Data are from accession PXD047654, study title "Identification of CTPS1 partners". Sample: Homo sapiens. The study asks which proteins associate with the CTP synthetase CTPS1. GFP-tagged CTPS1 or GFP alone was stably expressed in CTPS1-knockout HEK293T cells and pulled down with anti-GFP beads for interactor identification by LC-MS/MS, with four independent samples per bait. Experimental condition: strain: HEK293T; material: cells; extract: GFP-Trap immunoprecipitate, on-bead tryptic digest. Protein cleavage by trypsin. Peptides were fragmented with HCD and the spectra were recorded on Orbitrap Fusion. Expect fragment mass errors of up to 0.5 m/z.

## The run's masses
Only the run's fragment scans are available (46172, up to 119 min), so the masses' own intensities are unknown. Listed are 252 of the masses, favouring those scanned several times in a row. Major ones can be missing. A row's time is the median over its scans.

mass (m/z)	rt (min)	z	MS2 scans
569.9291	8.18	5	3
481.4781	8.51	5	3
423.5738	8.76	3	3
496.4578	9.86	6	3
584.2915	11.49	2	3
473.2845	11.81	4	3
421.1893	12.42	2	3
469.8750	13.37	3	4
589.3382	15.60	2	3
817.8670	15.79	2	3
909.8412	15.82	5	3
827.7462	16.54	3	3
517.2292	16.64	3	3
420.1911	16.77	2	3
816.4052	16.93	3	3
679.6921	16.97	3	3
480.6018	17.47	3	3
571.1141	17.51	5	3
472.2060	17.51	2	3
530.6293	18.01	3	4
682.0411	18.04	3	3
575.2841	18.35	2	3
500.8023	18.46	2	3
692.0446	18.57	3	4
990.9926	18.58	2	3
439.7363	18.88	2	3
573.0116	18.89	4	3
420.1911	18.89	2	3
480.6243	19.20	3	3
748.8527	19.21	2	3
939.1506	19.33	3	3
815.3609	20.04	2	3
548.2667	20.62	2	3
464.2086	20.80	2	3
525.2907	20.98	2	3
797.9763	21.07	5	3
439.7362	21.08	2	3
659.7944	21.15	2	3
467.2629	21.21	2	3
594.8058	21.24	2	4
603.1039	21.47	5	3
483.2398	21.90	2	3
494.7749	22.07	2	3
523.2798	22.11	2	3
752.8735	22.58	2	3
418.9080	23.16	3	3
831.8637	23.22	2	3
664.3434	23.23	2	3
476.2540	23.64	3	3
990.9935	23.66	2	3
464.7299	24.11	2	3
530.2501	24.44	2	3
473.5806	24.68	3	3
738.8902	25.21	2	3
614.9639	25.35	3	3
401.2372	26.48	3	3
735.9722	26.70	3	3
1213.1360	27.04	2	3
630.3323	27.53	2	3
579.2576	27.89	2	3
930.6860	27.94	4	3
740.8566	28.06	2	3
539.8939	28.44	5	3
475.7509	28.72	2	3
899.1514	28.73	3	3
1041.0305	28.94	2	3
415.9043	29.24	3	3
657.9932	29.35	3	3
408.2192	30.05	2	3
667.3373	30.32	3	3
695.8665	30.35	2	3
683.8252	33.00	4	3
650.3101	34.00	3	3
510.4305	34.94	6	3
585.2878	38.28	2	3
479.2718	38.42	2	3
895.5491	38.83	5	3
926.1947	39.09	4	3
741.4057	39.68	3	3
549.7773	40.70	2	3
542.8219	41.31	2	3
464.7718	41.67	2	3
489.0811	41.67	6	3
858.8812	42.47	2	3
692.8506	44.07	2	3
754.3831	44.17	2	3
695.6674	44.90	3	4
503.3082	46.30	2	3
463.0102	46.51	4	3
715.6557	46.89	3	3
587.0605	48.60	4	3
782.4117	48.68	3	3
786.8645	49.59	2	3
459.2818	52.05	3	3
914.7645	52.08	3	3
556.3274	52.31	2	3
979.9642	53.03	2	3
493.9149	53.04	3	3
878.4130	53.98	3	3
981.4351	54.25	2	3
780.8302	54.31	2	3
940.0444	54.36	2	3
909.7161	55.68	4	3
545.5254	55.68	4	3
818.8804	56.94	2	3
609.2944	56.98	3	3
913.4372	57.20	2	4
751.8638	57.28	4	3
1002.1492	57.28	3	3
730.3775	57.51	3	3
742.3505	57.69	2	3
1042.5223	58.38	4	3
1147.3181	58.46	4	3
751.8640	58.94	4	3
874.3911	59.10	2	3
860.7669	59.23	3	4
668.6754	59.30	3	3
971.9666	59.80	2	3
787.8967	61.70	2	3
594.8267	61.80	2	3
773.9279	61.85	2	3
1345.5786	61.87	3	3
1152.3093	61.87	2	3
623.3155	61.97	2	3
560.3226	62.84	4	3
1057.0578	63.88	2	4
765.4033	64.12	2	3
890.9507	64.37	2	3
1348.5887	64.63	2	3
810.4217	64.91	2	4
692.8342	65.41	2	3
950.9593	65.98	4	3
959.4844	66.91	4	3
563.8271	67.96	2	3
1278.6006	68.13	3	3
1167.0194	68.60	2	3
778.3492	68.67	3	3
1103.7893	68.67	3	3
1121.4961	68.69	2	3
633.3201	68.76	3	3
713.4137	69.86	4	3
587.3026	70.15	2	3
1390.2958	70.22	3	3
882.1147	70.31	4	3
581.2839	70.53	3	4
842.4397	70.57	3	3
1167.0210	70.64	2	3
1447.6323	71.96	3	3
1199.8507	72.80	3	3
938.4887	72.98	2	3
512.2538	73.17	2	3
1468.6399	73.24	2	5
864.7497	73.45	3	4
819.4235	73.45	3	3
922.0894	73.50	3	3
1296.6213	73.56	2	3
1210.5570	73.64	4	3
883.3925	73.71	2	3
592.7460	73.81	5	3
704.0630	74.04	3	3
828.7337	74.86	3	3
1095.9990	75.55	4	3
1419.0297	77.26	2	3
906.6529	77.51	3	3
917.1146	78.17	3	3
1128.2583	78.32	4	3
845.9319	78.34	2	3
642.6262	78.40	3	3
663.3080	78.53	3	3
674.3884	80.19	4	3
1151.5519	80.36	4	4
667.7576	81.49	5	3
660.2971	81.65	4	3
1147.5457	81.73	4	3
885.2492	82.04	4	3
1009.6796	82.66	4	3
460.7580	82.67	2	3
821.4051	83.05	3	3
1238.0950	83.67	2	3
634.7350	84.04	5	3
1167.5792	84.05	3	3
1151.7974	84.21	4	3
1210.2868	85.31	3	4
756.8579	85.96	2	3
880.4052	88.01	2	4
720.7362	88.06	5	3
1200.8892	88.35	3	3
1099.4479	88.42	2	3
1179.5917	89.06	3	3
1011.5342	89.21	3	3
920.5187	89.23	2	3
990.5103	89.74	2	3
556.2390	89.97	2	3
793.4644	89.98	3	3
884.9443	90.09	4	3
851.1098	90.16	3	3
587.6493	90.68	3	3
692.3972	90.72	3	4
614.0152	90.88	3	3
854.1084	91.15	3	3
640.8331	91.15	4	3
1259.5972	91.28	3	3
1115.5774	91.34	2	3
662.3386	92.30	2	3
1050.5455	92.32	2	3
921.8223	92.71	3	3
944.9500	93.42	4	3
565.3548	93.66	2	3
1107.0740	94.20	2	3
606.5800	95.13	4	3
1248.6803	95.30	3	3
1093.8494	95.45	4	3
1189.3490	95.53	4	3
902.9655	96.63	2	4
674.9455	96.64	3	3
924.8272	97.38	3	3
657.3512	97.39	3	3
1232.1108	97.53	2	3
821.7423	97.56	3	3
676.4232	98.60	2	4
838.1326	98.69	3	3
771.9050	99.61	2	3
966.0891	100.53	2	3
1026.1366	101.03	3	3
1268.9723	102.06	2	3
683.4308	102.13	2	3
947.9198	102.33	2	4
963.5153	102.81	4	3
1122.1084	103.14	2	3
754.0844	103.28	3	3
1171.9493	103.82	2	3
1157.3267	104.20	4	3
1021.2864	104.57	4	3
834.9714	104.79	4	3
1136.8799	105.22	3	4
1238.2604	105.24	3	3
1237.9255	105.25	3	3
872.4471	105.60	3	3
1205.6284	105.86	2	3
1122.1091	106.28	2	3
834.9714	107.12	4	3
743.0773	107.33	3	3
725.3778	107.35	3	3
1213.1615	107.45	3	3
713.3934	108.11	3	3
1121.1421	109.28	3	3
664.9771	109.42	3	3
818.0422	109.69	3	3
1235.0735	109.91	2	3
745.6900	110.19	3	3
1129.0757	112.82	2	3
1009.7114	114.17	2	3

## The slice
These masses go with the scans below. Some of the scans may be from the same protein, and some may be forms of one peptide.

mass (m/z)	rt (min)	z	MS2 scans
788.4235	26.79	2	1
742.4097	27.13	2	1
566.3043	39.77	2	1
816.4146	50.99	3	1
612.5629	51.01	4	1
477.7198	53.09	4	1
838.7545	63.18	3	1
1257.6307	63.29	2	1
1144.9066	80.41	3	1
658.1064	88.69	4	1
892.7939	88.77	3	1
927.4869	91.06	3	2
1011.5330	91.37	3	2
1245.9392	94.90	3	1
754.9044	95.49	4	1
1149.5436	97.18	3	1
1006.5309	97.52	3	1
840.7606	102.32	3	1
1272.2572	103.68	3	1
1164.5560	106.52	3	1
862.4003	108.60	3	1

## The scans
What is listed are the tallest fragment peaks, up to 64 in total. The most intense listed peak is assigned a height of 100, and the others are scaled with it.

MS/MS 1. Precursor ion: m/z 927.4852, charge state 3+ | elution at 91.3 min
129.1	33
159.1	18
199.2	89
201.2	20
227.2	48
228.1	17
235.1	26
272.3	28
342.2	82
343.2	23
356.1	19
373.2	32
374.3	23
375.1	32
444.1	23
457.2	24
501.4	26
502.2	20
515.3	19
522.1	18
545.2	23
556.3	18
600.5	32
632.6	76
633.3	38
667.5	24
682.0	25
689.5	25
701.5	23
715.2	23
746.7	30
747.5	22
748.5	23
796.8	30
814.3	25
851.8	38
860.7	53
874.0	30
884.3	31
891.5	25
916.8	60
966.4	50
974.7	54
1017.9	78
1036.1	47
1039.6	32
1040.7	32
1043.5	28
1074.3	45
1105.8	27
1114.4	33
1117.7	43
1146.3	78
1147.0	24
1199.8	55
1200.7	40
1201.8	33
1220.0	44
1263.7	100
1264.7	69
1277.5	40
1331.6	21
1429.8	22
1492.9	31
Ion assignments: 272.3 y2 +PR, 373.2 y3 +T, 501.4 y4 +K, 966.4 y8, 1263.7 y11 +PTV, 632.6 y11 2+, 1492.9 y13 +TQ, 746.7 y13 2+, 796.8 y14 2+ +V, 860.7 y15 2+ +Q, 916.8 y16 2+ +L, 974.7 y17 2+ +N[+0.9840], 1017.9 y18 2+ +S, 1074.3 y19 2+ +L, 1147.0 y21 2+ +GS, 1220.0 y22 2+ +F, 1277.5 y23 2+ +D, 227.2 b2 +LL, 342.2 b3 +D, 356.1 y3-NH3, 1043.5 b10-H2O, 199.2 a2, 1264.7 y11 isotope
Sequence: LLDFGSLSN[+0.9840]LQVTQPTVGM[+15.9949]NFKTPR (prob. 40%) / LLDFGSLSNLQVTQ[+0.9840]PTVGM[+15.9949]NFKTPR (prob. 25%) / LLDFGSLSNLQVTQPTVGM[+15.9949]NFKTPR selected as M+1 (prob. 15%) / LLDFGSLSNLQ[+0.9840]VTQPTVGM[+15.9949]NFKTPR (prob. 10%)

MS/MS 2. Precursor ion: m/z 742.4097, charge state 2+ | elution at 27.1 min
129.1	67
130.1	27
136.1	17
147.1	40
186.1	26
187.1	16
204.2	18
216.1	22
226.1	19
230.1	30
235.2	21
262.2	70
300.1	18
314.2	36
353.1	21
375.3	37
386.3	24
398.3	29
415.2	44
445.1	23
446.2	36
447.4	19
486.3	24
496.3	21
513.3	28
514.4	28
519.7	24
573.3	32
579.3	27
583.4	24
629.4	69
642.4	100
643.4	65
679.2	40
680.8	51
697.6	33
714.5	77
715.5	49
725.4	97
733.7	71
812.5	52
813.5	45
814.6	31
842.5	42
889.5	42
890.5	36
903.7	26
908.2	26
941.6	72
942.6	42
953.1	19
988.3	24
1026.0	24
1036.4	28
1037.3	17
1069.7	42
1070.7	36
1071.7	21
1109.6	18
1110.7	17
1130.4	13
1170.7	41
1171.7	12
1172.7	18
Ion assignments: 147.1 y1 +K, 262.2 y2 +D, 375.3 y3 +L, 446.2 y4 +A, 642.4 y6 +PV, 812.5 y8 +GL, 941.6 y9 +E, 1069.7 y10 +K, 1170.7 y11 +T, 186.1 b2 +AN, 314.2 b3 +Q, 415.2 b4 +T, 842.5 b8, 1109.6 b11 +PVA, 129.1 y1-H2O, 733.7 prec-H2O 2+, 942.6 y9 isotope, 1070.7 y10 isotope, 1171.7 y11 isotope
Sequence: ANQTKEGLPVALDK (prob. 99%)

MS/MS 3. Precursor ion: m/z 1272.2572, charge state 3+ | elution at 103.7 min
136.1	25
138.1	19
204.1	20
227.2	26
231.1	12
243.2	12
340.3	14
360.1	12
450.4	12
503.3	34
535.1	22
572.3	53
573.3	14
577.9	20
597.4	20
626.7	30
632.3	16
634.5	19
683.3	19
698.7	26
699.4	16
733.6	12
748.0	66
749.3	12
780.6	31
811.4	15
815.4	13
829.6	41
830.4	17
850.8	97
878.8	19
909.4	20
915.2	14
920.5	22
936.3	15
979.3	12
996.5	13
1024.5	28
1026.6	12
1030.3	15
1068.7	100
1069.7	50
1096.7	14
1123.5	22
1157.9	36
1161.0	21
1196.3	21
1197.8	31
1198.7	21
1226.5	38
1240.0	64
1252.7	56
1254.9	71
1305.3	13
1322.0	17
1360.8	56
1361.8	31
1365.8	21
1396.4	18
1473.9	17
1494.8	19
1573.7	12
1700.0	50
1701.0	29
Ion assignments: 450.4 y3 +FKR, 597.4 y4 +F, 1068.7 y8, 535.1 y8 2+, 1197.8 y9 +E, 1360.8 y10 +Y, 1473.9 y11 +I, 1700.0 y13 +PE, 850.8 y13 2+, 915.2 y14 2+ +E, 1030.3 y16 2+ +TE, 1396.4 y22 2+, 1573.7 y26 2+, 503.3 b5, 909.4 b9, 1024.5 b10 +D, 1123.5 b11 +V, 1252.7 b12 +E, 1365.8 b13 +I, 683.3 b13 2+, 1494.8 b14 +E, 748.0 b14 2+, 829.6 b15 2+ +Y, 878.8 b16 2+ +V, 227.2 b2-NH3, 572.3 b6-H3PO4, 749.3 b7-H2O, 811.4 b9-H3PO4, 577.9 b12-H3PO4 2+, 634.5 b13-H3PO4 2+, 780.6 b15-H3PO4 2+, 920.5 b17-H2O 2+, 996.5 a10, 1240.0 prec-H3PO4 3+, 136.1 Y immonium, 573.3 b6-H3PO4 isotope, 1069.7 y8 isotope, 1198.7 y9 isotope, 1361.8 y10 isotope, 1701.0 y13 isotope
Sequence: SRGSDS[+79.9663]PAADVEIEYVTEEPEIYEPNFIFFKR (prob. 85%) / SRGS[+79.9663]DSPAADVEIEYVTEEPEIYEPNFIFFKR (prob. 5%)
Positional isomers that this scan does not fully resolve.

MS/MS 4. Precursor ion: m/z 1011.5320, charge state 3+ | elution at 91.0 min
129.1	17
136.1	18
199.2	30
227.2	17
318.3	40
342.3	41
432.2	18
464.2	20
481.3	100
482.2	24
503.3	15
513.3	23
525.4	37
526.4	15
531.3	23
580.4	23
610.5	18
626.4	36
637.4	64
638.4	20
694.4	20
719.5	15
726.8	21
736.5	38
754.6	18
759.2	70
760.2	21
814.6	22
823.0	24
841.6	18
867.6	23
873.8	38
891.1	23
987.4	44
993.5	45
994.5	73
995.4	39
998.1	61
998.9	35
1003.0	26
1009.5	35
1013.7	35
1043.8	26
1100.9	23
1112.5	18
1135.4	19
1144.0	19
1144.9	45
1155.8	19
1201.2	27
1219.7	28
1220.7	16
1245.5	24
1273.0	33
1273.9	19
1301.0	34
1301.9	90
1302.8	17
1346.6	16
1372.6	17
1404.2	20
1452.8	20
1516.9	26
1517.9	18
Ion assignments: 525.4 y5, 626.4 y6 +T, 754.6 y7 +K, 1219.7 y11, 610.5 y11 2+, 823.0 y15 2+, 873.8 y16 2+ +T, 987.4 y18 2+ +QV, 1043.8 y19 2+ +L, 1100.9 y20 2+ +N, 1144.0 y21 2+ +S, 1273.0 y24 2+ +GSL, 1346.6 y25 2+ +F, 1404.2 y26 2+ +D, 227.2 b2 +LL, 342.3 b3 +D, 1009.5 b19 2+, 199.2 a2, 759.2 y14 2+ or b14 2+, 1516.9 y14 or b14, 526.4 y5 isotope, 1220.7 y11 isotope
Sequence: LLDFGSLSNLQVTQPTVGM[+15.9949]NFKTPRGPV (prob. 99%)

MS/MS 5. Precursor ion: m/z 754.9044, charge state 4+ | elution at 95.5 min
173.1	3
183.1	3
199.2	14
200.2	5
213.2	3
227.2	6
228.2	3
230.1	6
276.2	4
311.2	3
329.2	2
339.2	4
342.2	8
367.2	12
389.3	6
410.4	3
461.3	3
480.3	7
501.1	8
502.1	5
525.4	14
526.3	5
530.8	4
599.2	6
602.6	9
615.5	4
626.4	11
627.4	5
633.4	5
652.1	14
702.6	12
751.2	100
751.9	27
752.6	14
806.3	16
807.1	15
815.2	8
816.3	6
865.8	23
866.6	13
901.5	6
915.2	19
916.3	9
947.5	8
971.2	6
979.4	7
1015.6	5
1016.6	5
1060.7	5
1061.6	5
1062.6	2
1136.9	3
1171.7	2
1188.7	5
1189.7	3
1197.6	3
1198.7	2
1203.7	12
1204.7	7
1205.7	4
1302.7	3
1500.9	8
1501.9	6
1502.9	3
Against scan 4, this peptide measures about 15.99 Da lighter. Shared peaks include that scan's b2, b3, y5 and y6. Moved by the same mass, divided by the ion's charge: that scan's y11 to 1203.7, y11 2+ to 602.6, y16 2+ to 865.8.
Ion assignments: 525.4 y5, 626.4 y6 +T, 901.5 y8 +FK, 1015.6 y9 +N, 1203.7 y11 +GM, 602.6 y11 2+, 1302.7 y12 +V, 652.1 y12 2+, 702.6 y13 2+ +T, 1500.9 y14 +P, 751.2 y14 2+, 865.8 y16 2+ +TQ, 915.2 y17 2+ +V, 227.2 b2 +LL, 342.2 b3 +D, 633.4 b6 +FGS, 947.5 b9 +LSN, 1060.7 b10 +L, 1188.7 b11 +Q, 1171.7 b11-NH3, 199.2 a2, 461.3 a4, 806.3 y15-H2O 2+ or y15-NH3 2+, 526.3 y5 isotope, 627.4 y6 isotope, 1189.7 b11 isotope, 1204.7 y11 isotope, 1501.9 y14 isotope
Sequence: LLDFGSLSNLQVTQPTVGMNFKTPRGPV (prob. 99%)

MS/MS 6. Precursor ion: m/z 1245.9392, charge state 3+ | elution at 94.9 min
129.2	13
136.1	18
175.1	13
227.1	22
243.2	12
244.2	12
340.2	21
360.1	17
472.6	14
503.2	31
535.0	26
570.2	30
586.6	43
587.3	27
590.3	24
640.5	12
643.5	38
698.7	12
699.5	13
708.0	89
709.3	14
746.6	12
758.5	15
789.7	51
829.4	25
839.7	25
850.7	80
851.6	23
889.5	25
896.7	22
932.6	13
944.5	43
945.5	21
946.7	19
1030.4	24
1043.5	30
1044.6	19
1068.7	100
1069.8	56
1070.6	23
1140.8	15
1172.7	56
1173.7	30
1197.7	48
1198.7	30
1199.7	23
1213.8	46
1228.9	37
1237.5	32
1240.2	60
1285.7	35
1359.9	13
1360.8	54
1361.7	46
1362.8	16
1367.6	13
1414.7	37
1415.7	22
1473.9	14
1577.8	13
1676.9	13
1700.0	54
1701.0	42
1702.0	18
Ion assignments: 175.1 y1 +R, 1068.7 y8, 535.0 y8 2+, 1197.7 y9 +E, 1360.8 y10 +Y, 1473.9 y11 +I, 1700.0 y13 +PE, 850.7 y13 2+, 1030.4 y16 2+ +TEE, 503.2 b5, 590.3 b6 +S, 758.5 b8 +PA, 829.4 b9 +A, 944.5 b10 +D, 1043.5 b11 +V, 1172.7 b12 +E, 1285.7 b13 +I, 643.5 b13 2+, 1414.7 b14 +E, 708.0 b14 2+, 1577.8 b15 +Y, 789.7 b15 2+, 1676.9 b16 +V, 889.5 b17 2+ +T, 227.1 b2-NH3, 136.1 Y immonium, 945.5 b10 isotope, 1044.6 b11 isotope, 1069.8 y8 isotope, 1173.7 b12 isotope, 1198.7 y9 isotope, 1361.7 y10 isotope, 1415.7 b14 isotope, 1701.0 y13 isotope
Sequence: SRGSDSPAADVEIEYVTEEPEIYEPNFIFFKR selected as M+1 (prob. 99%)

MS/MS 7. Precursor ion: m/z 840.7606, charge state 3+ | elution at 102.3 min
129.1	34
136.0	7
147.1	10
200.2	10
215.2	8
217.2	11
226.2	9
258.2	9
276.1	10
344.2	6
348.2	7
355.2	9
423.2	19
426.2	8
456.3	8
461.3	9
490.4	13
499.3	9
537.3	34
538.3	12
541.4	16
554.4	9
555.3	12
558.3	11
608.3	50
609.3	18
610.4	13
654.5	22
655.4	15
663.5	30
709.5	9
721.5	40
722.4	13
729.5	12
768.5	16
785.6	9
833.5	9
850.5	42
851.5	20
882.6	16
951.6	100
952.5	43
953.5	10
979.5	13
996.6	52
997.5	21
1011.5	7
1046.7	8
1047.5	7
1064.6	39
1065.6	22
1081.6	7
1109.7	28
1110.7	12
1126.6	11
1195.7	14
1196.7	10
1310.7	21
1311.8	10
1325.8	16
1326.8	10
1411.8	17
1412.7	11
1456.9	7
Ion assignments: 147.1 y1 +K, 276.1 y2 +E, 423.2 y3 +F, 537.3 y4 +N, 608.3 y5 +A, 721.5 y6 +L, 850.5 y7 +E, 951.6 y8 +T, 1064.6 y9 +L, 1195.7 y10 +M, 1310.7 y11 +D, 1411.8 y12 +T, 200.2 b2 +KA, 554.4 b5 +PQE, 768.5 b7 +TL, 882.6 b8 +N, 996.6 b10 +GG, 1109.7 b11 +I, 555.3 b11 2+, 1325.8 b13 +TD, 663.5 b13 2+, 1456.9 b14 +M, 785.6 b15 2+ +L, 129.1 y1-H2O, 258.2 y2-H2O, 833.5 y7-NH3, 1046.7 y9-H2O, 979.5 b10-NH3, 654.5 b13-H2O 2+, 538.3 y4 isotope, 609.3 y5 isotope, 722.4 y6 isotope, 851.5 y7 isotope, 952.5 y8 isotope, 997.5 b10 isotope, 1065.6 y9 isotope, 1110.7 b11 isotope, 1311.8 y11 isotope, 1326.8 b13 isotope, 1412.7 y12 isotope
Sequence: KAPQETLNGGITDMLTELANFEK (prob. 99%)

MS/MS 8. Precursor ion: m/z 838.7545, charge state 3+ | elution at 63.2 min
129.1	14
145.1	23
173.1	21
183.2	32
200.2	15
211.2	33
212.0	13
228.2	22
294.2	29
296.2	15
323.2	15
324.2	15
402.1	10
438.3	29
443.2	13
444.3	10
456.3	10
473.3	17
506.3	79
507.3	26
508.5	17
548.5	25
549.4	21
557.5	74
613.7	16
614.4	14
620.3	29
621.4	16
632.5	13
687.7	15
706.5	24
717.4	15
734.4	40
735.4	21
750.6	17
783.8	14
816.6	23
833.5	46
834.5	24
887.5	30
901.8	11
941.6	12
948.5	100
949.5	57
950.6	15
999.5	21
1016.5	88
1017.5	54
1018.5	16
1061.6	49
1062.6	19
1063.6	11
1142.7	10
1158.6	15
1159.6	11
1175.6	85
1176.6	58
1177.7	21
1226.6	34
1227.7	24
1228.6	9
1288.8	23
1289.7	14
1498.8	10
Ion assignments: 294.2 y2 +FK, 506.3 y4 +PD, 620.3 y5 +N, 734.4 y6 +N, 833.5 y7 +V, 948.5 y8 +D, 1061.6 y9 +L, 1175.6 y10 +N, 1288.8 y11 +I, 1498.8 y13 +PL, 173.1 b2 +TA, 402.1 b4 +DN, 473.3 b5 +A, 887.5 b9, 1016.5 b10 +E, 557.5 b11 2+ +P, 1226.6 b12 +L, 613.7 b12 2+, 783.8 b15 2+ +INL, 129.1 y1-H2O, 717.4 y6-NH3, 1158.6 y10-NH3, 456.3 b5-NH3, 999.5 b10-NH3, 548.5 b11-H2O 2+, 145.1 a2, 507.3 y4 isotope, 621.4 y5 isotope, 735.4 y6 isotope, 834.5 y7 isotope, 949.5 y8 isotope, 1017.5 b10 isotope, 1062.6 y9 isotope, 1159.6 y10-NH3 isotope, 1176.6 y10 isotope, 1227.7 b12 isotope, 1289.7 y11 isotope
Sequence: TADNATKNAEPLINLDVNNPDFK (prob. 99%)

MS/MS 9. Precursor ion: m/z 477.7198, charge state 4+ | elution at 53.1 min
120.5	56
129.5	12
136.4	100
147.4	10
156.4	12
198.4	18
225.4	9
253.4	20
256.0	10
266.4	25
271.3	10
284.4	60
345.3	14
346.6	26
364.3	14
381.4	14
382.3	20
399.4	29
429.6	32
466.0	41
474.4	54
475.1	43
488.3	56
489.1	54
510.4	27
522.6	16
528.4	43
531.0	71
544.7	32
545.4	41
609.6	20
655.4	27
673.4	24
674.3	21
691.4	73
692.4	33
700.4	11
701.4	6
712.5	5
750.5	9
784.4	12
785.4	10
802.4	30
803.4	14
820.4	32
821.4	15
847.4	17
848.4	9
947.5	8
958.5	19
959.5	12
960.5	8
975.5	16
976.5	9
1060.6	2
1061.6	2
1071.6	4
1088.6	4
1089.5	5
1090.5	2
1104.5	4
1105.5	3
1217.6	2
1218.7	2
Ion assignments: 691.4 y5, 820.4 y6 +E, 129.5 b2 2+ +KQ, 1088.6 b9, 544.7 b9 2+, 1217.6 b10 +E, 609.6 b10 2+, 673.4 y5-H2O, 802.4 y6-H2O, 1071.6 b9-NH3, 692.4 y5 isotope, 821.4 y6 isotope, 1218.7 b10 isotope
Sequence: KQEEQMGEQEEQMRK (prob. 25%) / something else (prob. 75%)

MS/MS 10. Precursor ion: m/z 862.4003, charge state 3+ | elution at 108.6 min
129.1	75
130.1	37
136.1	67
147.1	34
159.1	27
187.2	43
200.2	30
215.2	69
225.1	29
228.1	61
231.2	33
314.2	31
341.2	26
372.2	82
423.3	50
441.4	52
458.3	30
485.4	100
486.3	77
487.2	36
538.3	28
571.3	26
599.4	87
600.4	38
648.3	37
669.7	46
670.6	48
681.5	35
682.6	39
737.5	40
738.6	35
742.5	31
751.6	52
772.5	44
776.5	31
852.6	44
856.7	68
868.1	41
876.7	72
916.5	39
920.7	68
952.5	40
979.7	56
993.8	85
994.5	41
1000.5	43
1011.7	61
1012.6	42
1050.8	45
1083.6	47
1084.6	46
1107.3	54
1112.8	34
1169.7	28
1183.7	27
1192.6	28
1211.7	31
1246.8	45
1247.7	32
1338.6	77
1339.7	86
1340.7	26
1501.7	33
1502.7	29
Ion assignments: none
Sequence: not identified

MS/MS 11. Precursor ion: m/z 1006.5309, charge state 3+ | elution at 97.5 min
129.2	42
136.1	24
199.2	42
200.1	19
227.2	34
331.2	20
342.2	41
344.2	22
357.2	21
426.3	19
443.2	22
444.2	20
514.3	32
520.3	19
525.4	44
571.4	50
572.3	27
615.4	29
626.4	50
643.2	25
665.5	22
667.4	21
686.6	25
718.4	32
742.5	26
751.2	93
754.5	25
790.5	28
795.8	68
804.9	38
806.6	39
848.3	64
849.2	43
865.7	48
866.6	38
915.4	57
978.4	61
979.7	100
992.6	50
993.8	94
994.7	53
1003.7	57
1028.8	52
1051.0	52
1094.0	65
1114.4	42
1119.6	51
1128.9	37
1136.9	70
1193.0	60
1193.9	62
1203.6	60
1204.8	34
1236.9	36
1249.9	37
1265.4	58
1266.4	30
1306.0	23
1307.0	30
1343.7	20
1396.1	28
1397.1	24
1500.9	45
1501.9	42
Ion assignments: 525.4 y5, 626.4 y6 +T, 754.5 y7 +K, 1203.6 y11, 1500.9 y14 +PTV, 751.2 y14 2+, 915.4 y17 2+ +VTQ[+0.9840], 979.7 y18 2+ +Q, 1136.9 y21 2+ +SNL, 1193.0 y22 2+ +L, 795.8 y22 3+, 1236.9 y23 2+ +S, 1265.4 y24 2+ +G, 1396.1 y26 2+ +DF, 227.2 b2 +LL, 342.2 b3 +D, 615.4 b6-H2O, 199.2 a2, 1204.8 y11 isotope, 1501.9 y14 isotope
Sequence: LLDFGSLSNLQVTQ[+0.9840]PTVGMNFKTPRGPV (prob. 45%) / LLDFGSLSNLQVTQPTVGMN[+0.9840]FKTPRGPV (prob. 20%) / LLDFGSLSNLQ[+0.9840]VTQPTVGMNFKTPRGPV (prob. 20%) / LLDFGSLSN[+0.9840]LQVTQPTVGMNFKTPRGPV (prob. 10%)
Positional isomers that this scan does not fully resolve.

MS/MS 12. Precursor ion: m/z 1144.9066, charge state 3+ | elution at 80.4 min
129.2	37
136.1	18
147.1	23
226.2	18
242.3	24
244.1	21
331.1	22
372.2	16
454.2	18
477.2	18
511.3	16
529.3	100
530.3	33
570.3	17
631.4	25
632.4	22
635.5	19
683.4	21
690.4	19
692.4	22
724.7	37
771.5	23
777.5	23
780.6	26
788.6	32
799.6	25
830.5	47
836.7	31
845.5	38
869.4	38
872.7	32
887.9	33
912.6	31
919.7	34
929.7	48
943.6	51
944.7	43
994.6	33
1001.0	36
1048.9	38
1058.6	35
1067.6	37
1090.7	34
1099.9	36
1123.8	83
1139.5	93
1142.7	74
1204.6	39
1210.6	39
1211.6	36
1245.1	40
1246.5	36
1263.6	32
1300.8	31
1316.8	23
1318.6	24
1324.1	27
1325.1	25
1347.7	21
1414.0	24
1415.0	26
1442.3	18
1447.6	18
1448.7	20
Ion assignments: 147.1 y1 +K, 631.4 y5, 929.7 y8 +AQV, 1414.0 y12, 872.7 y15 2+ +AQM, 1245.1 y21 2+, 529.3 b5, 683.4 b7 +PG, 830.5 b8 +F, 943.6 b9 +I, 1090.7 b10 +F, 1204.6 b11 +N, 1318.6 b12 +N, 724.7 b13 2+ +E, 788.6 b14 2+ +Q, 511.3 b5-H2O, 1300.8 b12-H2O, 129.2 a1 or y1-H2O, 530.3 b5 isotope, 1415.0 y12 isotope
Sequence: RGAEDPGFIFNNEQLAQMNEQLAQVNELKK selected as M+1 (prob. 99%)

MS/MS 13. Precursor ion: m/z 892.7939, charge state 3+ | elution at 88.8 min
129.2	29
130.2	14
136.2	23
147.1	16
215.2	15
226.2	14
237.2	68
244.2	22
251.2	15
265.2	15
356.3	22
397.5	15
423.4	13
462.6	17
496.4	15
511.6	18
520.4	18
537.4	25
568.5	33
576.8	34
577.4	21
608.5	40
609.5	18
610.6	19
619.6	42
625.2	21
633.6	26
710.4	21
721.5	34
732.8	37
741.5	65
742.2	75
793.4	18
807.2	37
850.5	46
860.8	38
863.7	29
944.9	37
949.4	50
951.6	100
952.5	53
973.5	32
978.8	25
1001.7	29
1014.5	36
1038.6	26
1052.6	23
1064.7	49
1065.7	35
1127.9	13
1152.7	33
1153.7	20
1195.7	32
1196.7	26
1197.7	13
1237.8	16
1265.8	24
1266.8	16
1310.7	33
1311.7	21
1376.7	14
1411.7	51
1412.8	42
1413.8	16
Compared with scan 7, the neutral mass is about 156.10 Da heavier. Recurring here: that scan's y5, y6, y7, y8, y9, y10, y11 and y12. Shifted by that mass: that scan's b2 to 356.3 (b3 here), b5 to 710.4 (b6 here), b8 to 1038.6 (b9 here), b10 to 1152.7 (b11 here), b11 to 1265.8 (b12 here).
Ion assignments: 147.1 y1 +K, 423.4 y3 +FE, 537.4 y4 +N, 608.5 y5 +A, 721.5 y6 +L, 850.5 y7 +E, 951.6 y8 +T, 1064.7 y9 +L, 1195.7 y10 +M, 1310.7 y11 +D, 1411.7 y12 +T, 356.3 b3 +RKA, 710.4 b6 +PQE, 1038.6 b9 +TLN, 1152.7 b11 +GG, 1265.8 b12 +I, 633.6 b12 2+, 741.5 b14 2+ +TD, 807.2 b15 2+ +M, 863.7 b16 2+ +L, 978.8 b18 2+ +TE, 1127.9 b21 2+ +LAN, 793.4 b7-H2O, 129.2 a1 or y1-H2O, 609.5 y5 isotope, 952.5 y8 isotope, 1065.7 y9 isotope, 1153.7 b11 isotope, 1266.8 b12 isotope, 1311.7 y11 isotope, 1412.8 y12 isotope
Sequence: RKAPQETLNGGITDMLTELANFEK (prob. 99%)

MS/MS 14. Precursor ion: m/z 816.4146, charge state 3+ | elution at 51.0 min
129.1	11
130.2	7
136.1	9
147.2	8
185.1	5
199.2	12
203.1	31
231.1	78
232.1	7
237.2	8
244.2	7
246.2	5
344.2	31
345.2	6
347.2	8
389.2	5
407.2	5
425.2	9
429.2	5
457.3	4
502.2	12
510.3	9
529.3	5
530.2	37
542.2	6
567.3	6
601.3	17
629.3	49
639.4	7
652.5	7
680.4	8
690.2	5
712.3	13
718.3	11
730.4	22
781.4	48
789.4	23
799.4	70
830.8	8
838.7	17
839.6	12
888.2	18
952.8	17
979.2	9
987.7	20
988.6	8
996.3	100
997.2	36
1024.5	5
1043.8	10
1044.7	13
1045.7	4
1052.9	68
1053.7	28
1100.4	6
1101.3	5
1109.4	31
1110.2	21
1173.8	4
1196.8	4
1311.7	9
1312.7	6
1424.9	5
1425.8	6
Ion assignments: 147.2 y1 +K, 246.2 y2 +V, 347.2 y3 +T, 510.3 y4 +Y, 639.4 y5 +E, 1196.8 y10, 1311.7 y11 +D, 1424.9 y12 +L, 781.4 y13 2+ +H, 838.7 y14 2+ +N, 888.2 y15 2+ +V, 952.8 y16 2+ +E, 996.3 y17 2+ +S, 1052.9 y18 2+ +I, 1109.4 y19 2+ +I, 1173.8 y20 2+ +E, 231.1 b2 +TE, 344.2 b3 +I, 457.3 b4 +I, 129.1 y1-H2O, 1043.8 y18-H2O 2+, 203.1 a2, 429.2 a4, 136.1 Y immonium, 1312.7 y11 isotope
Sequence: TEIISEVNHLDNDKSIEYTVK (prob. 99%)

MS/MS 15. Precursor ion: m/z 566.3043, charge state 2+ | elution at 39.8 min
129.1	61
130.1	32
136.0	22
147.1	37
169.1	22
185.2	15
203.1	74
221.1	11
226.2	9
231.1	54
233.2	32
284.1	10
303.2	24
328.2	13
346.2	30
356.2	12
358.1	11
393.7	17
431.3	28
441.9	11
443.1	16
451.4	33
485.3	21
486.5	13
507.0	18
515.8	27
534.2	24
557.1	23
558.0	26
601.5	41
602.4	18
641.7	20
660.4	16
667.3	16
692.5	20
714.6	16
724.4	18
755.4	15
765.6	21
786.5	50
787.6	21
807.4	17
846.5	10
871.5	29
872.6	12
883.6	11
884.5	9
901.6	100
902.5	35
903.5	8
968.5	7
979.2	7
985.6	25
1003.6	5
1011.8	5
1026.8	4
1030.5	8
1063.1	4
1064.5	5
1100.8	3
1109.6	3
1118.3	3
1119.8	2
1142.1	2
Ion assignments: 147.1 y1 +K, 346.2 y3 +QA, 534.2 y5 +TS, 807.4 y8 +GSE, 1003.6 y10 +PV, 226.2 b2 +KP, 786.5 b8, 393.7 b8 2+, 129.1 y1-H2O, 328.2 y3-H2O, 968.5 b10-NH3, 557.1 prec-H2O 2+, 787.6 b8 isotope
Sequence: KPVGSETSQAK (prob. 95%)

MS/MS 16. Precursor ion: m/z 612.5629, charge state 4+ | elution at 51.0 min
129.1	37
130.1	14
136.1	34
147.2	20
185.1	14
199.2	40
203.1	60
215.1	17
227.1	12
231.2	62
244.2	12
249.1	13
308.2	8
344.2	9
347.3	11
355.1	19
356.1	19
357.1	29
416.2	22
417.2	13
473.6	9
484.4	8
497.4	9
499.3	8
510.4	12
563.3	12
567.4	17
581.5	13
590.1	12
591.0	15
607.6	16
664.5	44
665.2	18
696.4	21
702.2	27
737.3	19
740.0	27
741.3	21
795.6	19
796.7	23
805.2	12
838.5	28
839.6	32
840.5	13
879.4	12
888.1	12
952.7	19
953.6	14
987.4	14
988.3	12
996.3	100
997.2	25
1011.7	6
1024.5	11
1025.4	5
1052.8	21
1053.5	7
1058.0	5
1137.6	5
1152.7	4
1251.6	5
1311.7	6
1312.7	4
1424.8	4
The same neutral mass as scan 14, at another charge and at about the same time. The peaks in common include that scan's y4, y11, y12, y14 2+, y15 2+, y16 2+, y17 2+ and y18 2+.
Ion assignments: 147.2 y1 +K, 347.3 y3 +TV, 510.4 y4 +Y, 839.6 y7 +SIE, 484.4 y8 2+ +K, 1311.7 y11 +DND, 1424.8 y12 +L, 838.5 y14 2+ +NH, 888.1 y15 2+ +V, 952.7 y16 2+ +E, 996.3 y17 2+ +S, 664.5 y17 3+, 1052.8 y18 2+ +I, 702.2 y18 3+, 740.0 y19 3+ +I, 231.2 b2 +TE, 344.2 b3 +I, 1251.6 b11, 805.2 b14 2+ +NDK, 129.1 y1-H2O, 590.1 y10-H2O 2+, 203.1 a2, 136.1 Y immonium, 840.5 y7 isotope, 1312.7 y11 isotope
Sequence: TEIISEVNHLDNDKSIEYTVK (prob. 99%)

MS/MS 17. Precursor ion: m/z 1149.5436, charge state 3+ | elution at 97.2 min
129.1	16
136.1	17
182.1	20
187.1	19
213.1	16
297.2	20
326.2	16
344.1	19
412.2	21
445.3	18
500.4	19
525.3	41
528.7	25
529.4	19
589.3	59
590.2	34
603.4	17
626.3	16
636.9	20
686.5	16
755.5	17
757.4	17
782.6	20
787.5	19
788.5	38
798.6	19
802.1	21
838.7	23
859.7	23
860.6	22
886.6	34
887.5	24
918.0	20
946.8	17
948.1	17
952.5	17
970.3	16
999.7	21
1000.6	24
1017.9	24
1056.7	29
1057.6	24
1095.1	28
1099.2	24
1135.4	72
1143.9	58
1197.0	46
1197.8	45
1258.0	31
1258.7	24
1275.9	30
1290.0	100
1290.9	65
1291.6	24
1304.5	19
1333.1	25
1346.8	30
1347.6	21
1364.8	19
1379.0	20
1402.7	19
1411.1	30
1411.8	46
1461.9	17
Ion assignments: 182.1 y1 +Y, 297.2 y2 +D, 412.2 y3 +D, 525.3 y4 +L, 626.3 y5 +T, 755.5 y6 +E, 589.3 b5, 686.5 b6 +P, 886.6 b8 +SL, 999.7 b9 +L, 500.4 b9 2+, 1056.7 b10 +G, 788.5 b15 2+, 1197.0 b22 2+, 798.6 b22 3+, 1290.0 b24 2+ +GE, 1346.8 b25 2+ +I, 1411.1 b26 2+ +E, 1461.9 b27 2+ +T, 1143.9 prec-H2O 3+, 136.1 Y immonium, 887.5 b8 isotope, 1057.6 b10 isotope
Sequence: M[+15.9949]VRADPSLLGFSVN[+0.9840]ASSERLNMGEIETLDDY (prob. 55%) / M[+15.9949]VRADPSLLGFSVNASSERLN[+0.9840]MGEIETLDDY (prob. 10%) / something else (prob. 35%)
Positional isomers that this scan does not fully resolve.

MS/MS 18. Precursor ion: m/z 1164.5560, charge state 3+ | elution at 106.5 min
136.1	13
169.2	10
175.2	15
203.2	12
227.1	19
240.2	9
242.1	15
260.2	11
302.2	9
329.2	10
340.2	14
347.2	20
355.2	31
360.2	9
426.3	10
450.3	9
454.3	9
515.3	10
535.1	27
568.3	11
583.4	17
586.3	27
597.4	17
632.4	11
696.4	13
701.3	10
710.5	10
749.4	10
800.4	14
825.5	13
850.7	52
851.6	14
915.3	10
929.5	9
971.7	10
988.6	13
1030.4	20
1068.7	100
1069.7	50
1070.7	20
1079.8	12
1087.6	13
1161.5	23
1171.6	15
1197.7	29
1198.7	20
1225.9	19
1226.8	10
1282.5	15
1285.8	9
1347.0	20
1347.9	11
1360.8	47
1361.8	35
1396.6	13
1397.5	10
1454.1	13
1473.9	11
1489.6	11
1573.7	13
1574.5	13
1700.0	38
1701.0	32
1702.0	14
Compared with scan 3, this peptide measures about 323.10 Da lighter. The peaks in common include that scan's y10, y11, y13, y13 2+, y14 2+, y16 2+, y22 2+ and y26 2+. Shifted by that mass: that scan's b9 to 586.3 (b7 here), b10 to 701.3 (b8 here), b11 to 800.4 (b9 here), b12 to 929.5 (b10 here), b14 to 1171.6 (b12 here).
Ion assignments: 175.2 y1 +R, 450.3 y3 +FK, 597.4 y4 +F, 710.5 y5 +I, 971.7 y7 +NF, 1068.7 y8 +P, 535.1 y8 2+, 1197.7 y9 +E, 1360.8 y10 +Y, 1473.9 y11 +I, 1700.0 y13 +PE, 850.7 y13 2+, 915.3 y14 2+ +E, 1030.4 y16 2+ +TE, 1079.8 y17 2+ +V, 1161.5 y18 2+ +Y, 1225.9 y19 2+ +E, 1282.5 y20 2+ +I, 1347.0 y21 2+ +E, 1396.6 y22 2+ +V, 1454.1 y23 2+ +D, 1489.6 y24 2+ +A, 1573.7 y26 2+ +PA, 260.2 b3 +GSD, 347.2 b4 +S, 515.3 b6 +PA, 586.3 b7 +A, 701.3 b8 +D, 800.4 b9 +V, 929.5 b10 +E, 1171.6 b12 +IE, 242.1 b3-H2O, 329.2 b4-H2O, 426.3 b5-H2O, 568.3 b7-H2O, 136.1 Y immonium, 1069.7 y8 isotope, 1198.7 y9 isotope, 1361.8 y10 isotope, 1701.0 y13 isotope
Sequence: GSDSPAADVEIEYVTEEPEIYEPNFIFFKR (prob. 99%)

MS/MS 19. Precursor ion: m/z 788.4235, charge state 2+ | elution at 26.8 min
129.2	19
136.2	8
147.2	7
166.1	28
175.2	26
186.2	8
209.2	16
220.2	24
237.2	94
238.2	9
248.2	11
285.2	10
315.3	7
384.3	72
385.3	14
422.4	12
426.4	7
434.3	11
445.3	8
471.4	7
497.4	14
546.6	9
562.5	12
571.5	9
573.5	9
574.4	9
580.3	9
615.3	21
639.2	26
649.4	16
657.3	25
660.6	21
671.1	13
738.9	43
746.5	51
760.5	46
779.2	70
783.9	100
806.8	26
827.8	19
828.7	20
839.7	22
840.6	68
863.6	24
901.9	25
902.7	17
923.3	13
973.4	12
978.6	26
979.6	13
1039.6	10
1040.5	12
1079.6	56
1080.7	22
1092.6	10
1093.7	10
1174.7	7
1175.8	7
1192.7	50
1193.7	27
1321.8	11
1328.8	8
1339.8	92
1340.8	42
Ion assignments: 147.2 y1 +K, 248.2 y2 +T, 434.3 y4 +GE, 562.5 y5 +K, 649.4 y6 +S, 863.6 y8 +TL, 978.6 y9 +D, 1079.6 y10 +T, 1192.7 y11 +I, 1339.8 y12 +F, 738.9 y13 2+ +H, 237.2 b2 +VH, 384.3 b3 +F, 497.4 b4 +I, 1328.8 b12, 129.2 y1-H2O, 1174.7 y11-H2O, 1175.8 y11-NH3, 1321.8 y12-H2O, 220.2 b2-NH3, 580.3 b5-H2O, 209.2 a2, 779.2 prec-H2O 2+, 385.3 b3 isotope, 979.6 y9 isotope, 1080.7 y10 isotope, 1193.7 y11 isotope, 1340.8 y12 isotope
Sequence: VHFITDTLSKGETK (prob. 99%)

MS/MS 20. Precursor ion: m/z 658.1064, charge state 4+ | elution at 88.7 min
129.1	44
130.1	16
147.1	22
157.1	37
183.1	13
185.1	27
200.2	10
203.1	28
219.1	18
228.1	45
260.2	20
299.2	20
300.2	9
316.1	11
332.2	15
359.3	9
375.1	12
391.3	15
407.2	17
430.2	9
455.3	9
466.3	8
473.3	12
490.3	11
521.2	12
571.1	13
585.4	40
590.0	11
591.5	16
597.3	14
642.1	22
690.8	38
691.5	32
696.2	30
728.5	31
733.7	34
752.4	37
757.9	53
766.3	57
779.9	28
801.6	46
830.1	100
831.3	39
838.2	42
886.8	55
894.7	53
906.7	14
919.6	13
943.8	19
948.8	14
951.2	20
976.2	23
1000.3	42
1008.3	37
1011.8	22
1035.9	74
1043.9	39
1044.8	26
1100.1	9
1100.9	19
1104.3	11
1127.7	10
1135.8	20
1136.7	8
Ion assignments: 147.1 y1 +K, 260.2 y2 +L, 407.2 y3 +M[+15.9949], 838.2 y13 2+, 894.7 y14 2+ +L, 951.2 y15 2+ +L, 1008.3 y16 2+ +N, 1043.9 y17 2+ +A, 696.2 y17 3+, 1100.1 y18 2+ +L, 733.7 y18 3+, 1135.8 y19 2+ +A, 757.9 y19 3+, 129.1 b2 +AG, 228.1 b3 +V, 359.3 b4 +M, 430.2 b5 +A, 728.5 b8 +LAN, 200.2 a3
Sequence: AGVMALANLLQIQRHDDYLVM[+15.9949]LK selected as M+1 (prob. 65%) / AGVM[+15.9949]ALANLLQIQRHDDYLVMLK selected as M+1 (prob. 30%)
Positional isomers that this scan does not fully resolve.

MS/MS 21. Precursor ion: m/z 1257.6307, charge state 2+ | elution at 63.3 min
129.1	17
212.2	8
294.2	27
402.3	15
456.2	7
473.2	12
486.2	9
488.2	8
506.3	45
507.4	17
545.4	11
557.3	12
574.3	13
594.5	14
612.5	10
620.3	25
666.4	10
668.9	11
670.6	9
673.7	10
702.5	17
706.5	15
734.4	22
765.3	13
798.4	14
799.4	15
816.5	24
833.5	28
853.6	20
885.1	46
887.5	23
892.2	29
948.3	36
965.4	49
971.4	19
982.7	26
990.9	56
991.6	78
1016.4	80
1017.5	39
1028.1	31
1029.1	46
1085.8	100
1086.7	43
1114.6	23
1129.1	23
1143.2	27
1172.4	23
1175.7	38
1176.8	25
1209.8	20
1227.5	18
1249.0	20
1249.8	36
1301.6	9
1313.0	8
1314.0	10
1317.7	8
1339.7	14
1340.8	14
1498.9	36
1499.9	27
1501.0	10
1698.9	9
The same neutral mass as scan 8, at another charge and at about the same time. The peaks in common include scan 8's b10, y2, y4, y5, y6, y7, y10 and y13.
Ion assignments: 294.2 y2 +FK, 506.3 y4 +PD, 620.3 y5 +N, 734.4 y6 +N, 833.5 y7 +V, 1175.7 y10 +NLD, 1498.9 y13 +PLI, 1698.9 y15 +AE, 402.3 b4, 473.2 b5 +A, 574.3 b6 +T, 702.5 b7 +K, 816.5 b8 +N, 887.5 b9 +A, 1016.4 b10 +E, 1339.7 b13 +PLI, 670.6 b13 2+, 948.3 b18 2+, 129.1 y1-H2O, 488.2 y4-H2O, 456.2 b5-NH3, 557.3 b6-NH3, 798.4 b8-H2O, 799.4 b8-NH3, 1249.0 prec-H2O 2+, 507.4 y4 isotope, 1017.5 b10 isotope, 1176.8 y10 isotope, 1340.8 b13 isotope, 1499.9 y13 isotope
Sequence: TADNATKNAEPLINLDVNNPDFK (prob. 99%)

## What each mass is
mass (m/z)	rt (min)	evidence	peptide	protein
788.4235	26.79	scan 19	VHFITDTLSKGETK	POLB
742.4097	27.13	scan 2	ANQTKEGLPVALDK	RTRAF
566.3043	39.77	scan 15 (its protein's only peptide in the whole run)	KPVGSETSQAK	CCDC66 (rests on one peptide)
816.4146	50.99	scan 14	TEIISEVNHLDNDKSIEYTVK	SGO2
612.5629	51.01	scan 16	TEIISEVNHLDNDKSIEYTVK	SGO2
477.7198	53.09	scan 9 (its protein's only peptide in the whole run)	KQEEQMGEQEEQMRK (only a guess)	GOLGA6L7, if the peptide is right (rests on one peptide)
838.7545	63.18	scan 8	TADNATKNAEPLINLDVNNPDFK	RTRAF
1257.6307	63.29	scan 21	TADNATKNAEPLINLDVNNPDFK	RTRAF
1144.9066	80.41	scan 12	RGAEDPGFIFNNEQLAQMNEQLAQVNELKK selected as M+1	SGO2
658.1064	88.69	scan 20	AGVMALANLLQIQRHDDYLVM[+15.9949]LK selected as M+1 (site uncertain)	RTRAF
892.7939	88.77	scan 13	RKAPQETLNGGITDMLTELANFEK	POLB
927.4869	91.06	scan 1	LLDFGSLSN[+0.9840]LQVTQPTVGM[+15.9949]NFKTPR (modification uncertain)	RPS17
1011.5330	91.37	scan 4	LLDFGSLSNLQVTQPTVGM[+15.9949]NFKTPRGPV	RPS17
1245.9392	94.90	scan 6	SRGSDSPAADVEIEYVTEEPEIYEPNFIFFKR selected as M+1	SF3B2
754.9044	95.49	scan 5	LLDFGSLSNLQVTQPTVGMNFKTPRGPV	RPS17
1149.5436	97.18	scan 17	M[+15.9949]VRADPSLLGFSVN[+0.9840]ASSERLNMGEIETLDDY (uncertain)	GIGYF2, if the peptide is right
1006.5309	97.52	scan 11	LLDFGSLSNLQVTQ[+0.9840]PTVGMNFKTPRGPV (site uncertain)	RPS17
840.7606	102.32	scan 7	KAPQETLNGGITDMLTELANFEK	POLB
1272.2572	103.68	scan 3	SRGSDS[+79.9663]PAADVEIEYVTEEPEIYEPNFIFFKR (site uncertain)	SF3B2
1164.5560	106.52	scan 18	GSDSPAADVEIEYVTEEPEIYEPNFIFFKR	SF3B2
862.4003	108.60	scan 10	unlabelled	-

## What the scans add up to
- Scans 1, 4, 5 and 11: 2 peptides of Small ribosomal subunit protein eS17 (RPS17, P08708). These scans cover residues 108-135 of its 135 residues.
- Scans 2, 8, 20 and 21: 3 peptides of RNA transcription, translation and transport factor protein (RTRAF, Q9Y224). These scans cover residues 109-154 and 172-185 of its 244 residues.
- Scans 3, 6 and 18: 2 peptides of Splicing factor 3B subunit 2 (SF3B2, Q13435). These scans cover residues 357-388 of its 895 residues.
- Scans 7, 13 and 19: 3 peptides of DNA polymerase beta (POLB, P06746). These scans cover residues 4-27 and 221-234 of its 335 residues.
- Scans 12, 14 and 16: 2 peptides of Shugoshin 2 (SGO2, Q562F6). These scans cover residues 443-472 and 720-740 of its 1265 residues.